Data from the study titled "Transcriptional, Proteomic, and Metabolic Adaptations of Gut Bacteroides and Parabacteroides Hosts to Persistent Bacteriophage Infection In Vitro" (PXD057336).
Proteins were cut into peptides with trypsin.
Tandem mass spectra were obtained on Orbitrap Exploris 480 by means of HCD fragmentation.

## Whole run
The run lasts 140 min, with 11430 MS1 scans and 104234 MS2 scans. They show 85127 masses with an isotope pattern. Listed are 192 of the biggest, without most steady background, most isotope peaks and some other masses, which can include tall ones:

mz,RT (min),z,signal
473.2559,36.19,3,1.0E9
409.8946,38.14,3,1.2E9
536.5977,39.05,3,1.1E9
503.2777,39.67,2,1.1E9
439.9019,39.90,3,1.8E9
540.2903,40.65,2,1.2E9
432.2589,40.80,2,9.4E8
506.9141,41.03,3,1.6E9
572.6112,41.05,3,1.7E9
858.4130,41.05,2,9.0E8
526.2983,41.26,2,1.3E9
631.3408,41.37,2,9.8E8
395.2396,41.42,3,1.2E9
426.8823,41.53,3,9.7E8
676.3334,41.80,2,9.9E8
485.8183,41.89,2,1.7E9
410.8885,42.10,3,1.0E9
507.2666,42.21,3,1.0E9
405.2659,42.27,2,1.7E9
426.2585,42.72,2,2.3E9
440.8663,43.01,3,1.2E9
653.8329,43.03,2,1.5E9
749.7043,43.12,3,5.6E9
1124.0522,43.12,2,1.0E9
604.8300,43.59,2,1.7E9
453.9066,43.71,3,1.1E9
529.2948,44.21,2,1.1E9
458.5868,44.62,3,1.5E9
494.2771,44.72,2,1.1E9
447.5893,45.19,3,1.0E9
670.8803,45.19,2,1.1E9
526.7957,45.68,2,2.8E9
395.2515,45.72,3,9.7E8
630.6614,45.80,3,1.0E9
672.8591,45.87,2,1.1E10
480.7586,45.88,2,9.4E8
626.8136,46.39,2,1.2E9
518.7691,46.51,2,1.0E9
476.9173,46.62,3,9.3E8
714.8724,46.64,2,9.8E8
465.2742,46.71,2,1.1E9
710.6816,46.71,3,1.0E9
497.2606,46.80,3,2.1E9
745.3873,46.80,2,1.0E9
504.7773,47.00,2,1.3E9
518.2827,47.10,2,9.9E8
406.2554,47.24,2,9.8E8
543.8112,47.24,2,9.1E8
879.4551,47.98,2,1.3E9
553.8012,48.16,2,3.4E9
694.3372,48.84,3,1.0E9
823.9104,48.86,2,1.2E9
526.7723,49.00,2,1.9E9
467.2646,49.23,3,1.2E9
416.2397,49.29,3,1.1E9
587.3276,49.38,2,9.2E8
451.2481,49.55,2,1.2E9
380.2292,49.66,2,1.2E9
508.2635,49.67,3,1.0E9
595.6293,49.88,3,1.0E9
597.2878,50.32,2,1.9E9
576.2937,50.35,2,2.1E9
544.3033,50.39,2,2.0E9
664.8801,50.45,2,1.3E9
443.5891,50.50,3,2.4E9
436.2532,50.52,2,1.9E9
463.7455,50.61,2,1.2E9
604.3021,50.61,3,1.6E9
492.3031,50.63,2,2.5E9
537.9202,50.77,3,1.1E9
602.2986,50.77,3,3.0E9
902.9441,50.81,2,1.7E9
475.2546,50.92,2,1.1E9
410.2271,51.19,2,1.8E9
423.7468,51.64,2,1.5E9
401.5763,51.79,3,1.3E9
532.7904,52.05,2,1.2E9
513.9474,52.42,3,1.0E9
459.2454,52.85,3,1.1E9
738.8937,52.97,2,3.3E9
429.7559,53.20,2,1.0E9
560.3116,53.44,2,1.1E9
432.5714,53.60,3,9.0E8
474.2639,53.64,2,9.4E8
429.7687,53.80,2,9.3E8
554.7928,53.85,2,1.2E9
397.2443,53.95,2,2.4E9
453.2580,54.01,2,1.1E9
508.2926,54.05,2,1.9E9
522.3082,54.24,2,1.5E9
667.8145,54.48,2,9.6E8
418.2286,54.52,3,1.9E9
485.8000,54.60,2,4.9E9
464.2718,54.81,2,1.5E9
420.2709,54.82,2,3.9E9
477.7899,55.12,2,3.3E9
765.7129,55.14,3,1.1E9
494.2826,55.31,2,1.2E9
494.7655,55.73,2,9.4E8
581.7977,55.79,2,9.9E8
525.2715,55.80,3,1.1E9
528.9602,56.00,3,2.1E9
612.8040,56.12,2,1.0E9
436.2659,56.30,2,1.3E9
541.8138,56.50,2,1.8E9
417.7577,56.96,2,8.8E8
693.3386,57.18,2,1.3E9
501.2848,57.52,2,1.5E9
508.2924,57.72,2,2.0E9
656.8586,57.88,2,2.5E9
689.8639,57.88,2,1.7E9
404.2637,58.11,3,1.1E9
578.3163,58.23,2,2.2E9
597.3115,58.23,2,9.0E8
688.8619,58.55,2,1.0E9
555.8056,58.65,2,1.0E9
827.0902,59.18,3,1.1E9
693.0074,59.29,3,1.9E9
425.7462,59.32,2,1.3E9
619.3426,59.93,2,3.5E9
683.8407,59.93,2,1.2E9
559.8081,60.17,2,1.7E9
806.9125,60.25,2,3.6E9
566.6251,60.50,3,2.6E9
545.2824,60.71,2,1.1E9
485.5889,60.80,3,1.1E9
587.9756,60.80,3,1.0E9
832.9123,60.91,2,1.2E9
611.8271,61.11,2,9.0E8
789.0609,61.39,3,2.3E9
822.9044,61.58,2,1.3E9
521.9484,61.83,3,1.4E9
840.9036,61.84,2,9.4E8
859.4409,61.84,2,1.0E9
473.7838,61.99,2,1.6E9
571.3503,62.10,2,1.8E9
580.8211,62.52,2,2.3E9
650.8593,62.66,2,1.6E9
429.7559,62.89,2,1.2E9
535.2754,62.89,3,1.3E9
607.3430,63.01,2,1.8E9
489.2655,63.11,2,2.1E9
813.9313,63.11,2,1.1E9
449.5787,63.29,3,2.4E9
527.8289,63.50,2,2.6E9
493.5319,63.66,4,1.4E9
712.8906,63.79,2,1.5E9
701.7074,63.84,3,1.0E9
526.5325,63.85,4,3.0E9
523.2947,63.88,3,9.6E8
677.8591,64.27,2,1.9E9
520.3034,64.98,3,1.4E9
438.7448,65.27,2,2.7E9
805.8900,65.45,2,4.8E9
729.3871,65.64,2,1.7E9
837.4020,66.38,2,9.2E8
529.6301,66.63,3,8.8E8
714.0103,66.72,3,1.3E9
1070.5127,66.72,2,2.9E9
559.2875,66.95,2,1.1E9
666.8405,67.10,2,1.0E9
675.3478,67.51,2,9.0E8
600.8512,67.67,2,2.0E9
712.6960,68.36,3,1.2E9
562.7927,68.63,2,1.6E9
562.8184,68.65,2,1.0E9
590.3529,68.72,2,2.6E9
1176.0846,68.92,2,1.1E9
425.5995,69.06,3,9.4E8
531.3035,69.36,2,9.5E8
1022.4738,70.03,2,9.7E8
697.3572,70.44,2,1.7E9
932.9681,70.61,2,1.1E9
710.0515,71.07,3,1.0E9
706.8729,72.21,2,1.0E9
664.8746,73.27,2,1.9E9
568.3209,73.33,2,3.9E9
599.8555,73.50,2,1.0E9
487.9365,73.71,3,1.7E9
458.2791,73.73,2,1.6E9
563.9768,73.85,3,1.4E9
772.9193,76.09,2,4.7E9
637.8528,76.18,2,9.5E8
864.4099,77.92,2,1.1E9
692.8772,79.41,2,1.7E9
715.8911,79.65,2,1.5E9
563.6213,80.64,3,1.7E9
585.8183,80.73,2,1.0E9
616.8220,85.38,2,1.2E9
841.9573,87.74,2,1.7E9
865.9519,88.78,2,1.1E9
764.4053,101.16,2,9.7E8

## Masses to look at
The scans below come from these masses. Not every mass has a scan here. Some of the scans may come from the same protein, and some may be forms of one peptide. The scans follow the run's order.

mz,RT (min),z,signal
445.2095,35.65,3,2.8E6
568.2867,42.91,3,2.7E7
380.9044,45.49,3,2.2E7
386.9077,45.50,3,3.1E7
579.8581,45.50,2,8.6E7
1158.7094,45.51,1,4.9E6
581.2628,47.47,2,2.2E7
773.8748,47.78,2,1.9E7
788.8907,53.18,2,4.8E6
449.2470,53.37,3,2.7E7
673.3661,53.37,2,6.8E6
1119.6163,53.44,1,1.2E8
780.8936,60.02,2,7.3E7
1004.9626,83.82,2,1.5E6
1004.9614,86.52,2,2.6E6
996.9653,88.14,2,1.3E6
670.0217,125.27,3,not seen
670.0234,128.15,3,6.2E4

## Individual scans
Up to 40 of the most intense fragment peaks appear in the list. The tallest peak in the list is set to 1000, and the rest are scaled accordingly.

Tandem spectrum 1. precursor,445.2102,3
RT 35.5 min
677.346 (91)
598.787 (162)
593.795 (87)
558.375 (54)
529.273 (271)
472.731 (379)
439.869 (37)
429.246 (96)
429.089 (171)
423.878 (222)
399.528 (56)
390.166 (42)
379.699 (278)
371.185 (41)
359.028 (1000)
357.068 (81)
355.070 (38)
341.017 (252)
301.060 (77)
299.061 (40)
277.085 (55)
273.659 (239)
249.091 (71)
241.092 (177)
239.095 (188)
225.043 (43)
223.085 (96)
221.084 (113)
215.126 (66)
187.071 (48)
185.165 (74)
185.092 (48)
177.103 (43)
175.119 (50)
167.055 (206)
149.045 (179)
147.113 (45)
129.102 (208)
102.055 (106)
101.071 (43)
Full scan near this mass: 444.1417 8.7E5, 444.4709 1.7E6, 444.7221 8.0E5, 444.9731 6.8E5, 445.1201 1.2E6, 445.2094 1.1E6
Match: M(ox)ELGEPDASGRR (confidence 99%)
From: Bifunctional dihydroorotate dehydrogenase B NAD binding subunit/NADPH-dependent glutamate synthase (DWW10_22030, A0A412XTX7, Bacteroides intestinalis)
Ion assignments:
  175.119 y1+ +R
  273.659 y5++
  379.699 y7++ +PD
  472.731 y9++ +GE
  529.273 y10++ +L
  593.795 y11++ +E
  277.085 b2+ +M(ox)E
  390.166 b3+ +L
  371.185 y7-NH3++
  249.091 a2+
  423.878 precursor-CH4SO+++
  102.055 immonium E

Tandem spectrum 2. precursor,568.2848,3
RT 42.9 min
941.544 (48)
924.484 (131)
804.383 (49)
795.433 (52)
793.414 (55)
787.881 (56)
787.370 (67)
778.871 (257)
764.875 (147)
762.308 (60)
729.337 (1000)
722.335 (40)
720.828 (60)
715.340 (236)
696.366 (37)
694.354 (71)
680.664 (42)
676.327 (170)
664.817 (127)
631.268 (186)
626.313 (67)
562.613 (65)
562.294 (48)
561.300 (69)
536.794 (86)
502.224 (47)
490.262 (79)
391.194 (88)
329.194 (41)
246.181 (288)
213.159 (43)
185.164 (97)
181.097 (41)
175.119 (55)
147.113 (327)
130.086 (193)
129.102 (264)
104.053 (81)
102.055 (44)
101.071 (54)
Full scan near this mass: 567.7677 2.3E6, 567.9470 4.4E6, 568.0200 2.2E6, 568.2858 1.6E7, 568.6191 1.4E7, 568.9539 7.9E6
Match: RSEEEMPARIEEVK (confidence 65%) or RSEEEMPARLEEVK (confidence 25%)
From: Bifunctional dihydroorotate dehydrogenase B NAD binding subunit/NADPH-dependent glutamate synthase (DWW10_22030, A0A412XTX7, Bacteroides intestinalis)
Ion assignments (top candidate):
  147.113 y1+ +K
  246.181 y2+ +V
  941.544 y8+
  536.794 y9++ +M
  502.224 b4+
  631.268 b5+ +E
  762.308 b6+ +M
  664.817 b11++
  729.337 b12++ +E
  778.871 b13++ +V
  129.102 y1-H2O+
  130.086 y1-NH3+
  764.875 y13-H2O++
  720.828 b12-NH3++
  562.613 precursor-NH3+++
  696.366 int(PARIEE)
  102.055 immonium E
  104.053 immonium M

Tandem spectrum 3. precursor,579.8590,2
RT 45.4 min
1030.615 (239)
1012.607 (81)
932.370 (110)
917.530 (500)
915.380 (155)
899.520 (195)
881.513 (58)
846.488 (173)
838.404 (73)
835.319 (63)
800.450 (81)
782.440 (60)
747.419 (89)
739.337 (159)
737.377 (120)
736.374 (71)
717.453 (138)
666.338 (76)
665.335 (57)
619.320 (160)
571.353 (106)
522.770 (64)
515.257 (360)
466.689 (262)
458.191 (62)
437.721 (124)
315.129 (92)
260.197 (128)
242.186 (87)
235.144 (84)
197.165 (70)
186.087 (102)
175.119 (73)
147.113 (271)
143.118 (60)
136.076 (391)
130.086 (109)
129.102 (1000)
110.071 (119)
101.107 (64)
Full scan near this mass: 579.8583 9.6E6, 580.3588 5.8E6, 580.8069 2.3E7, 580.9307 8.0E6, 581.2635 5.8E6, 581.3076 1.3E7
Match: KLAEGTVTVIK (confidence 99%)
From: FMN reductase (NADPH) (nfrA1, A0A6N2SLN4, Bacteroides intestinalis)
Ion assignments:
  147.113 y1+ +K
  260.197 y2+ +I
  717.453 y7+
  846.488 y8+ +E
  917.530 y9+ +A
  1030.615 y10+ +L
  242.186 b2+ +KL
  800.450 b8+
  899.520 b9+ +V
  1012.607 b10+ +I
  129.102 y1-H2O+
  130.086 y1-NH3+
  782.440 b8-H2O+
  881.513 b9-H2O+
  101.107 a1+

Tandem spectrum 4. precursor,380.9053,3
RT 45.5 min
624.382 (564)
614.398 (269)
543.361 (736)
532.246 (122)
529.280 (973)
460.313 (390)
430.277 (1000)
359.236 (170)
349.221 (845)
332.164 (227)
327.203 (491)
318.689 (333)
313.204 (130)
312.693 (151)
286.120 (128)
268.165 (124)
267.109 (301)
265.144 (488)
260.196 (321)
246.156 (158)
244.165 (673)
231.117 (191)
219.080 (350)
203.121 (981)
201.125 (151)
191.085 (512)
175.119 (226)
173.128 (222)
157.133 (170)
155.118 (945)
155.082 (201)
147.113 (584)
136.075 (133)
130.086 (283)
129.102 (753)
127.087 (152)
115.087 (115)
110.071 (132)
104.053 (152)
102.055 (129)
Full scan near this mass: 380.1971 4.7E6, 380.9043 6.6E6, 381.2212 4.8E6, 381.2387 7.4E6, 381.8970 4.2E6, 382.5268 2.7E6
Match: KLAEGT(-h2o)VTVIK (confidence 20%) or KLAE(-h2o)GTVTVIK (confidence 15%)
From: FMN reductase (NADPH) (nfrA1, A0A6N2SLN4, Bacteroides intestinalis), if the peptide is right
Ion assignments (top candidate):
  147.113 y1+ +K
  260.196 y2+ +I
  460.313 y4+ +TV
  129.102 y1-H2O+
  130.086 y1-NH3+
  313.204 y6-NH3++
  102.055 immonium E

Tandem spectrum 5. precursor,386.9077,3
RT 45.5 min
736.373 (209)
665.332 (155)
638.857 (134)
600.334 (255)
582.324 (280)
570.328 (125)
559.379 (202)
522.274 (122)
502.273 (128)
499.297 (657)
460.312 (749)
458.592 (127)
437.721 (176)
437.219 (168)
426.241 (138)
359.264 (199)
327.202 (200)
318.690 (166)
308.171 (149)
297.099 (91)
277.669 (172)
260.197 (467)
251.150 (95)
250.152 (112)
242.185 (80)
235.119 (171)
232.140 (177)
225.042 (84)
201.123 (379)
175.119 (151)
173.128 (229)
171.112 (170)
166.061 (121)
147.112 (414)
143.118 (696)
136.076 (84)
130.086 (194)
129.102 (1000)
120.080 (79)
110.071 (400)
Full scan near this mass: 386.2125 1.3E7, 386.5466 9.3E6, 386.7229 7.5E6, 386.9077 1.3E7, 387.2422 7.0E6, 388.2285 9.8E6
Same neutral mass as scan 3, at another charge and at about the same time. Shared peaks include that scan's b2+, y1+ and y2+.
Match: KLAEGTVTVIK (confidence 99%)
From: FMN reductase (NADPH) (nfrA1, A0A6N2SLN4, Bacteroides intestinalis)
Ion assignments:
  147.112 y1+ +K
  260.197 y2+ +I
  359.264 y3+ +V
  460.312 y4+ +T
  559.379 y5+ +V
  242.185 b2+ +KL
  600.334 b6+
  129.102 y1-H2O+
  130.086 y1-NH3+
  582.324 b6-H2O+

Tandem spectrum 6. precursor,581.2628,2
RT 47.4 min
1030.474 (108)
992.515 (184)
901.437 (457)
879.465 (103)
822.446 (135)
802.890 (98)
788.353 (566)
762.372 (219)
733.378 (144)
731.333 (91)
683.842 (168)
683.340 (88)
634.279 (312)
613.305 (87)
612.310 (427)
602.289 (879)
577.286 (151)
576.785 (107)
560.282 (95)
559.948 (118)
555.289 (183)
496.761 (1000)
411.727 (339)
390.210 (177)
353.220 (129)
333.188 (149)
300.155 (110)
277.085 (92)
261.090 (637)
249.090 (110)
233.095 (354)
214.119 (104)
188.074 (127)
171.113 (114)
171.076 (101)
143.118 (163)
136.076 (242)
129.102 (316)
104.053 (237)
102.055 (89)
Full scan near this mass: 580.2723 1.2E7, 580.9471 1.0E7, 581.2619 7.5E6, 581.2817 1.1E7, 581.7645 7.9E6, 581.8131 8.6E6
Match: MELGEPDASGR (confidence 99%)
From: Bifunctional dihydroorotate dehydrogenase B NAD binding subunit/NADPH-dependent glutamate synthase (DWW10_22030, A0A412XTX7, Bacteroides intestinalis)
Ion assignments:
  390.210 y4+
  602.289 y6+ +PD
  731.333 y7+ +E
  788.353 y8+ +G
  901.437 y9+ +L
  1030.474 y10+ +E
  261.090 b2+ +ME
  233.095 a2+
  300.155 int(ELG)
  102.055 immonium E
  104.053 immonium M

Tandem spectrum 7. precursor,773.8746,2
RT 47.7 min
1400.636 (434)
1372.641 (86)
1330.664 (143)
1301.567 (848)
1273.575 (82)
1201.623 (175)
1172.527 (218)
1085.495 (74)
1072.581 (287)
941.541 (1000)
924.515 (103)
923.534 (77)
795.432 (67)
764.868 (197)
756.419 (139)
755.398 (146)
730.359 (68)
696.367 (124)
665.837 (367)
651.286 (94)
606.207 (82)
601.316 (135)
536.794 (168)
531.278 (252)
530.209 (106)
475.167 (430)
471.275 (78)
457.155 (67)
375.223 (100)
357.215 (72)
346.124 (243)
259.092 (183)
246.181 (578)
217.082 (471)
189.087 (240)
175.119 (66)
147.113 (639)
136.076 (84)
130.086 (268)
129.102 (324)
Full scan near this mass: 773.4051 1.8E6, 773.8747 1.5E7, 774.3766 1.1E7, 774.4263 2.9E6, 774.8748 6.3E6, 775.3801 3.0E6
Match: SEEEMPARIEEVK (confidence 75%) or SEEEMPARLEEVK (confidence 25%)
From: Bifunctional dihydroorotate dehydrogenase B NAD binding subunit/NADPH-dependent glutamate synthase (DWW10_22030, A0A412XTX7, Bacteroides intestinalis)
Ion assignments (top candidate):
  147.113 y1+ +K
  246.181 y2+ +V
  375.223 y3+ +E
  941.541 y8+
  471.275 y8++
  1072.581 y9+ +M
  536.794 y9++
  1201.623 y10+ +E
  601.316 y10++
  1330.664 y11+ +E
  665.837 y11++
  730.359 y12++ +E
  217.082 b2+ +SE
  346.124 b3+ +E
  475.167 b4+ +E
  606.207 b5+ +M
  1172.527 b10+
  1301.567 b11+ +E
  651.286 b11++
  1400.636 b12+ +V
  129.102 y1-H2O+
  130.086 y1-NH3+
  357.215 y3-H2O+
  756.419 y6-NH3+
  923.534 y8-H2O+
  924.515 y8-NH3+
  457.155 b4-H2O+
  189.087 a2+
  1273.575 a11+
  1372.641 a12+
  764.868 precursor-H2O++
  259.092 int(EE)
  696.367 int(PARIEE)

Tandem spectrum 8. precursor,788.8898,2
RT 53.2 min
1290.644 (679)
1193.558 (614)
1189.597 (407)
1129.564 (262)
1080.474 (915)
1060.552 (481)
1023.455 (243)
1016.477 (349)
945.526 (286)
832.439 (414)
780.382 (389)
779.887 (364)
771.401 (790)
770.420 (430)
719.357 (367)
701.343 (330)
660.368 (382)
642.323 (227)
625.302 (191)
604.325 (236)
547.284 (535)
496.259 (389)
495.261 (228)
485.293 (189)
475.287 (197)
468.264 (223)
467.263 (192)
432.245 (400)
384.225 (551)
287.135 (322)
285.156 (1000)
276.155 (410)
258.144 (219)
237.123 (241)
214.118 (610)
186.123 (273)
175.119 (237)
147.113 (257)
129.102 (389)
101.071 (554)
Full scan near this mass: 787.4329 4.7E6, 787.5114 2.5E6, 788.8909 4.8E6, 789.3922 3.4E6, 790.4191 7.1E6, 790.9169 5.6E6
Match: NVAVIGGGNTAM(ox)DSVR (confidence 90%)
From: Bifunctional dihydroorotate dehydrogenase B NAD binding subunit/NADPH-dependent glutamate synthase (DWW10_22030, A0A412XTX7, Bacteroides intestinalis)
Ion assignments:
  175.119 y1+ +R
  1023.455 y10+
  1080.474 y11+ +G
  1193.558 y12+ +I
  214.118 b2+ +NV
  285.156 b3+ +A
  384.225 b4+ +V
  1016.477 y11-CH4SO+
  1129.564 y12-CH4SO+
  186.123 a2+
  779.887 precursor-H2O++
  780.382 precursor-NH3++
  287.135 int(NTA)

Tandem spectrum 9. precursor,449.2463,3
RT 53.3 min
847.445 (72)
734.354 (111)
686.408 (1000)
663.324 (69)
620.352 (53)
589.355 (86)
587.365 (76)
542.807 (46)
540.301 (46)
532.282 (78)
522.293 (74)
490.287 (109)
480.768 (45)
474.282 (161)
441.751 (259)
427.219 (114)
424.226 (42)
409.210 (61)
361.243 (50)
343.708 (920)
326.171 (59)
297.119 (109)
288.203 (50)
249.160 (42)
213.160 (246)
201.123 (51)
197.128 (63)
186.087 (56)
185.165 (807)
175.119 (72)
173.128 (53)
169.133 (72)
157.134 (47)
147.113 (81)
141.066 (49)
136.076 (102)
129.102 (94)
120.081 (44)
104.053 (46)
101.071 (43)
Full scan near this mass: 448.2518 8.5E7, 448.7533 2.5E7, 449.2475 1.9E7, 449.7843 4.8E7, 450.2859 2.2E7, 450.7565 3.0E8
Match: GGATVILAMGDGRK (confidence 90%)
From: Bifunctional dihydroorotate dehydrogenase B NAD binding subunit/NADPH-dependent glutamate synthase (DWW10_22030, A0A412XTX7, Bacteroides intestinalis)
Ion assignments:
  147.113 y1+ +K
  532.282 y5+
  663.324 y6+ +M
  734.354 y7+ +A
  847.445 y8+ +L
  424.226 y8++
  480.768 y9++ +I
  186.087 b3+ +GGA
  129.102 y1-H2O+
  104.053 immonium M
Probable second peptide in the scan: VIPVETIK, 2+, precursor 449.78. Ions: b2+ 213.160, y3+ 361.243, y4+ 490.287, y5+ 589.355, y6+ 686.408

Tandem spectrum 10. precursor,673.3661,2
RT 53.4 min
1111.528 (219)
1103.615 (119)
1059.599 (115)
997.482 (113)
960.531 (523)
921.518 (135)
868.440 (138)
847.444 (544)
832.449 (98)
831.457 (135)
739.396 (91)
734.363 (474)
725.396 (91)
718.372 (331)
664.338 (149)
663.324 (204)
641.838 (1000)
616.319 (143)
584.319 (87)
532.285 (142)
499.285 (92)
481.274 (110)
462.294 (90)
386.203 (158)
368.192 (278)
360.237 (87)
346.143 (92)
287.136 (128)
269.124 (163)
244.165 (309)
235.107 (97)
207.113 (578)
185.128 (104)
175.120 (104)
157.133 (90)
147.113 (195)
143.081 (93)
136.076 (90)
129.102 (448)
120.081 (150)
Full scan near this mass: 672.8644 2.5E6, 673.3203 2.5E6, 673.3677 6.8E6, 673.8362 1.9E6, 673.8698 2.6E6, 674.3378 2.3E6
Same neutral mass as scan 9, at another charge and at about the same time. Recurring here: that scan's y1+, y5+, y6+, y7+ and y8+.
Match: GGATVILAMGDGRK (confidence 99%)
From: Bifunctional dihydroorotate dehydrogenase B NAD binding subunit/NADPH-dependent glutamate synthase (DWW10_22030, A0A412XTX7, Bacteroides intestinalis)
Ion assignments:
  147.113 y1+ +K
  360.237 y3+ +GR
  532.285 y5+ +GD
  663.324 y6+ +M
  734.363 y7+ +A
  847.444 y8+ +L
  960.531 y9+ +I
  1059.599 y10+ +V
  287.136 b4+
  386.203 b5+ +V
  499.285 b6+ +I
  129.102 y1-H2O+
  269.124 b4-H2O+
  368.192 b5-H2O+
  481.274 b6-H2O+
Probable second peptide in the scan: SFNEENYTLTK, 2+, precursor 673.32. Ions: b2+ 235.107, y4+ 462.294, y6+ 739.396, y7+ 868.440, y8+ 997.482, y9+ 1111.528

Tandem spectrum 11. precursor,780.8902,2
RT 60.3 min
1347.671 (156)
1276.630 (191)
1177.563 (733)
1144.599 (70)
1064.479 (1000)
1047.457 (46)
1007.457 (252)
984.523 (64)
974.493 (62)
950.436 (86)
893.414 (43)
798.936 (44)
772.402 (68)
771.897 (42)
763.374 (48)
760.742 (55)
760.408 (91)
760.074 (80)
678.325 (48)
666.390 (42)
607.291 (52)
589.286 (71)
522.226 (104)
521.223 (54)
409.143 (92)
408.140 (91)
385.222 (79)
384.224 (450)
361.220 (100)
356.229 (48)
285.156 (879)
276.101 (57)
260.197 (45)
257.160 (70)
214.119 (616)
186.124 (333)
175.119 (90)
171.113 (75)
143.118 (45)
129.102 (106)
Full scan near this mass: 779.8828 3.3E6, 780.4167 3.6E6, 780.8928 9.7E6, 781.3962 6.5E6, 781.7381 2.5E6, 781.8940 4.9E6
Against scan 8, this peptide measures about 16.00 Da lighter. The peaks in common include scan 8's b2+, b3+, b4+ and y1+. Moved by the same mass: scan 8's y10+ to 1007.457, y11+ to 1064.479, y12+ to 1177.563.
Match: NVAVIGGGNTAMDSVR (confidence 99%)
From: Bifunctional dihydroorotate dehydrogenase B NAD binding subunit/NADPH-dependent glutamate synthase (DWW10_22030, A0A412XTX7, Bacteroides intestinalis)
Ion assignments:
  175.119 y1+ +R
  361.220 y3+ +SV
  607.291 y5+ +MD
  678.325 y6+ +A
  893.414 y8+ +NT
  950.436 y9+ +G
  1007.457 y10+ +G
  1064.479 y11+ +G
  1177.563 y12+ +I
  589.286 y12++
  1276.630 y13+ +V
  1347.671 y14+ +A
  214.119 b2+ +NV
  285.156 b3+ +A
  384.224 b4+ +V
  1047.457 y11-NH3+
  186.124 a2+
  257.160 a3+
  356.229 a4+
  143.118 int(VA-CO)
  171.113 int(VA)

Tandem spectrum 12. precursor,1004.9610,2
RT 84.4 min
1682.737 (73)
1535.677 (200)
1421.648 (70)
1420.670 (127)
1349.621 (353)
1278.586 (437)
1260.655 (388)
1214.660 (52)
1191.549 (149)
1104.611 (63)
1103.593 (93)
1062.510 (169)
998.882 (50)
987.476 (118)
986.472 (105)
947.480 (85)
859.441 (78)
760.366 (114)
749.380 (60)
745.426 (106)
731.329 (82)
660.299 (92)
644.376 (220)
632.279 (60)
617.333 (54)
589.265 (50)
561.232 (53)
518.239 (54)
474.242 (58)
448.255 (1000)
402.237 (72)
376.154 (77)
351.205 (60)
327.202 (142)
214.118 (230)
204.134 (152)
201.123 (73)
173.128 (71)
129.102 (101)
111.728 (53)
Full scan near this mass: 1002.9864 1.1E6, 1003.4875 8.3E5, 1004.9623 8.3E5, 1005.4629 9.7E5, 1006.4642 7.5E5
Match: VNLM(ox)DAASEDSDTPVPFGK (confidence 99%)
From: Bifunctional dihydroorotate dehydrogenase B NAD binding subunit/NADPH-dependent glutamate synthase (DWW10_22030, A0A412XTX7, Bacteroides intestinalis)
Ion assignments:
  204.134 y2+ +GK
  351.205 y3+ +F
  448.255 y4+ +P
  644.376 y6+ +PV
  745.426 y7+ +T
  947.480 y9+ +SD
  1062.510 y10+ +D
  1191.549 y11+ +E
  1278.586 y12+ +S
  1349.621 y13+ +A
  1420.670 y14+ +A
  1535.677 y15+ +D
  1682.737 y16+ +M(ox)
  214.118 b2+ +VN
  327.202 b3+ +L
  474.242 b4+ +M(ox)
  589.265 b5+ +D
  660.299 b6+ +A
  731.329 b7+ +A
  129.102 y1-H2O+
  376.154 int(LM(ox)D)

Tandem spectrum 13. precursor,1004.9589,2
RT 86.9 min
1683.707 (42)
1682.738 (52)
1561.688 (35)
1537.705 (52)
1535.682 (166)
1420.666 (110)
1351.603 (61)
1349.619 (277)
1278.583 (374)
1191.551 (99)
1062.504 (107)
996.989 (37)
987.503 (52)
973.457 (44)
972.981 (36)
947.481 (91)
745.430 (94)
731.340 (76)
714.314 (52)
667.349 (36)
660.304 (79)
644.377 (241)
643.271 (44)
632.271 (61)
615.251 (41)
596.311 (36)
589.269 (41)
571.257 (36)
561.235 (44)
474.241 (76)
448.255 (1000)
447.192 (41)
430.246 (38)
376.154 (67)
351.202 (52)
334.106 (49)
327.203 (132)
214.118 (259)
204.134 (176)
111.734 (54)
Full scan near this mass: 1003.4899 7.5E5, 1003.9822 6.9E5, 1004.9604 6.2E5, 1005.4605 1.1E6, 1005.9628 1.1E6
Same precursor as scan 12, but 3 min later. The peaks in common include that scan's y9+, y10+, y11+, y12+, y13+, y14+, y15+ and y16+.
Match: VNLM(ox)DAASEDSDTPVPFGK (confidence 99%)
From: Bifunctional dihydroorotate dehydrogenase B NAD binding subunit/NADPH-dependent glutamate synthase (DWW10_22030, A0A412XTX7, Bacteroides intestinalis)
Ion assignments:
  204.134 y2+ +GK
  351.202 y3+ +F
  448.255 y4+ +P
  644.377 y6+ +PV
  745.430 y7+ +T
  947.481 y9+ +SD
  1062.504 y10+ +D
  1191.551 y11+ +E
  1278.583 y12+ +S
  1349.619 y13+ +A
  1420.666 y14+ +A
  1535.682 y15+ +D
  1682.738 y16+ +M(ox)
  214.118 b2+ +VN
  327.203 b3+ +L
  474.241 b4+ +M(ox)
  589.269 b5+ +D
  660.304 b6+ +A
  731.340 b7+ +A
  1561.688 b15+
  430.246 y4-H2O+
  571.257 b5-H2O+
  643.271 b6-NH3+
  714.314 b7-NH3+
  334.106 int(M(ox)DA)
  376.154 int(LM(ox)D)
  447.192 int(LM(ox)DA)

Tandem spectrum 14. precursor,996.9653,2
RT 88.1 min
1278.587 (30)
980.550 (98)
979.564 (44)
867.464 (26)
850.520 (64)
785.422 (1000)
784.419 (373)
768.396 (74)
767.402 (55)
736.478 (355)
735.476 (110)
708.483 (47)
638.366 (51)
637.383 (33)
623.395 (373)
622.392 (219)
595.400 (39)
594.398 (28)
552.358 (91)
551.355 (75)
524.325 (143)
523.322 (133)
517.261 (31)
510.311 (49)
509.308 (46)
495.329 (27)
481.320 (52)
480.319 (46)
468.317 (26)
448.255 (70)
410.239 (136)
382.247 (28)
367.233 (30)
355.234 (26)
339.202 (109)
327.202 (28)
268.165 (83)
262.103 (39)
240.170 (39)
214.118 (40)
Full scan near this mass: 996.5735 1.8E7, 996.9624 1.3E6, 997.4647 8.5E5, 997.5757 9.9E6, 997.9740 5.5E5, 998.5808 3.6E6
Relative to scan 13, this peptide measures about 15.99 Da lighter. The peaks in common include scan 13's b2+, b3+, y4+ and y12+.
Match: VNLMDAASEDSDTPVPFGK (confidence 60%)
From: Bifunctional dihydroorotate dehydrogenase B NAD binding subunit/NADPH-dependent glutamate synthase (DWW10_22030, A0A412XTX7, Bacteroides intestinalis), if the peptide is right
Ion assignments:
  448.255 y4+
  1278.587 y12+
  214.118 b2+ +VN
  327.202 b3+ +L

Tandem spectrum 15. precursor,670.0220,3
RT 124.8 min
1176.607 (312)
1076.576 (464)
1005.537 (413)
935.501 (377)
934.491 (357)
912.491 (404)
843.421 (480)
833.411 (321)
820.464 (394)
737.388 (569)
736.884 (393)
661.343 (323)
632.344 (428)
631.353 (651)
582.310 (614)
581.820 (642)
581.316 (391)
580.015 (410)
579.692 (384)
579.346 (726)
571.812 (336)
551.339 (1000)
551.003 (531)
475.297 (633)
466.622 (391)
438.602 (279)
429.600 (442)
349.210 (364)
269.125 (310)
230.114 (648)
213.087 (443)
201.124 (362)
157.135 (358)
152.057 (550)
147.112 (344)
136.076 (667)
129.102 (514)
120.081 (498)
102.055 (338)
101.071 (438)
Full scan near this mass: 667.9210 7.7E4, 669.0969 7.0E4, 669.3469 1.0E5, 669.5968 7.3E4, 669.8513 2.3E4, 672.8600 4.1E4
Match: GASAAALYGAVAANGAIMVTTK (confidence 90%)
From: SusC/RagA family TonB-linked outer membrane protein (B5F32_00235, A0A1Y4IQQ8, Parabacteroides distasonis)
Ion assignments:
  147.112 y1+ +K
  349.210 y3+ +TT
  820.464 y8+
  934.491 y9+ +N
  1005.537 y10+ +A
  1076.576 y11+ +A
  833.411 b10+
  129.102 y1-H2O+
  269.125 b4-H2O+
  101.071 a2+
  230.114 int(ASA)
  136.076 immonium Y
  935.501 y9+ iso1

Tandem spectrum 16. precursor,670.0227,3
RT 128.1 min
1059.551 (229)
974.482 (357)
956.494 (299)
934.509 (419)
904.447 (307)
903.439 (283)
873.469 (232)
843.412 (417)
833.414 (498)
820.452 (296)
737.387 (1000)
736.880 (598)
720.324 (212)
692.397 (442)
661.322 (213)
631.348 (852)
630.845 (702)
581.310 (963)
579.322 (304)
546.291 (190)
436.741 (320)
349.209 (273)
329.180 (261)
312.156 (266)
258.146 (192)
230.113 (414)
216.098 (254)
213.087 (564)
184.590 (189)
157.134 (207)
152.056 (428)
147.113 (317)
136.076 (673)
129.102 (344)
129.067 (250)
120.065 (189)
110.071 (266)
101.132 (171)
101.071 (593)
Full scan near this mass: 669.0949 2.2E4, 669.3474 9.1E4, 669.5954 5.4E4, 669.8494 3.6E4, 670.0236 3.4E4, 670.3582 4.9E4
The same precursor as scan 15, but 3 min later. Recurring here: scan 15's b10+, y1+, y3+, y8+ and y9+.
Match: GASAAALYGAVAANGAIMVTTK (confidence 90%)
From: SusC/RagA family TonB-linked outer membrane protein (B5F32_00235, A0A1Y4IQQ8, Parabacteroides distasonis)
Ion assignments:
  147.113 y1+ +K
  349.209 y3+ +TT
  579.322 y5+ +MV
  692.397 y6+ +I
  820.452 y8+ +GA
  934.509 y9+ +N
  129.067 b2+ +GA
  216.098 b3+ +S
  833.414 b10+
  129.102 y1-H2O+
  1059.551 y11-NH3+
  101.071 a2+
  230.113 int(ASA)
  136.076 immonium Y

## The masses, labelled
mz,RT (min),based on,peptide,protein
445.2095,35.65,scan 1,M(ox)ELGEPDASGRR,Bifunctional dihydroorotate dehydrogenase B NAD binding subunit/NADPH-dependent glutamate synthase (A0A412XTX7)
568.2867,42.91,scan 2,RSEEEMPARIEEVK (I or L uncertain),Bifunctional dihydroorotate dehydrogenase B NAD binding subunit/NADPH-dependent glutamate synthase (A0A412XTX7)
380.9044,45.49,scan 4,KLAEGT(-h2o)VTVIK (only a guess),"nfrA1, if the peptide is right"
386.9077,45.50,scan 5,KLAEGTVTVIK,nfrA1
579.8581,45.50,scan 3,KLAEGTVTVIK,nfrA1
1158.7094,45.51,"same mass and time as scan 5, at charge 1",KLAEGTVTVIK,nfrA1
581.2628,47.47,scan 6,MELGEPDASGR,Bifunctional dihydroorotate dehydrogenase B NAD binding subunit/NADPH-dependent glutamate synthase (A0A412XTX7)
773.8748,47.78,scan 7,SEEEMPARIEEVK (I or L uncertain),Bifunctional dihydroorotate dehydrogenase B NAD binding subunit/NADPH-dependent glutamate synthase (A0A412XTX7)
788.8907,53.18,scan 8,NVAVIGGGNTAM(ox)DSVR,Bifunctional dihydroorotate dehydrogenase B NAD binding subunit/NADPH-dependent glutamate synthase (A0A412XTX7)
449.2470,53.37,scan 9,GGATVILAMGDGRK,Bifunctional dihydroorotate dehydrogenase B NAD binding subunit/NADPH-dependent glutamate synthase (A0A412XTX7)
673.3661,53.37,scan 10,GGATVILAMGDGRK,Bifunctional dihydroorotate dehydrogenase B NAD binding subunit/NADPH-dependent glutamate synthase (A0A412XTX7)
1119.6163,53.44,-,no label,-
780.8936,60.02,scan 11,NVAVIGGGNTAMDSVR,Bifunctional dihydroorotate dehydrogenase B NAD binding subunit/NADPH-dependent glutamate synthase (A0A412XTX7)
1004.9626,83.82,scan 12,VNLM(ox)DAASEDSDTPVPFGK,Bifunctional dihydroorotate dehydrogenase B NAD binding subunit/NADPH-dependent glutamate synthase (A0A412XTX7)
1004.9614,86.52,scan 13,VNLM(ox)DAASEDSDTPVPFGK,Bifunctional dihydroorotate dehydrogenase B NAD binding subunit/NADPH-dependent glutamate synthase (A0A412XTX7)
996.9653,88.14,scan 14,VNLMDAASEDSDTPVPFGK (uncertain),"Bifunctional dihydroorotate dehydrogenase B NAD binding subunit/NADPH-dependent glutamate synthase (A0A412XTX7), if the peptide is right"
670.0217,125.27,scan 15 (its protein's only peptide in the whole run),GASAAALYGAVAANGAIMVTTK,SusC/RagA family TonB-linked outer membrane protein (A0A1Y4IQQ8) (rests on one peptide)
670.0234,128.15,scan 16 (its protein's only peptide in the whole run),GASAAALYGAVAANGAIMVTTK,SusC/RagA family TonB-linked outer membrane protein (A0A1Y4IQQ8) (rests on one peptide)

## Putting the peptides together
- Scans 1, 2, 6, 7, 8, 9, 10, 11, 12 and 13: 7 peptides of Bifunctional dihydroorotate dehydrogenase B NAD binding subunit/NADPH-dependent glutamate synthase (DWW10_22030, A0A412XTX7, Bacteroides intestinalis). These scans cover residues 570-604, 620-633, 667-678 and 744-757 of its 768 residues. Scan 14 may belong here too.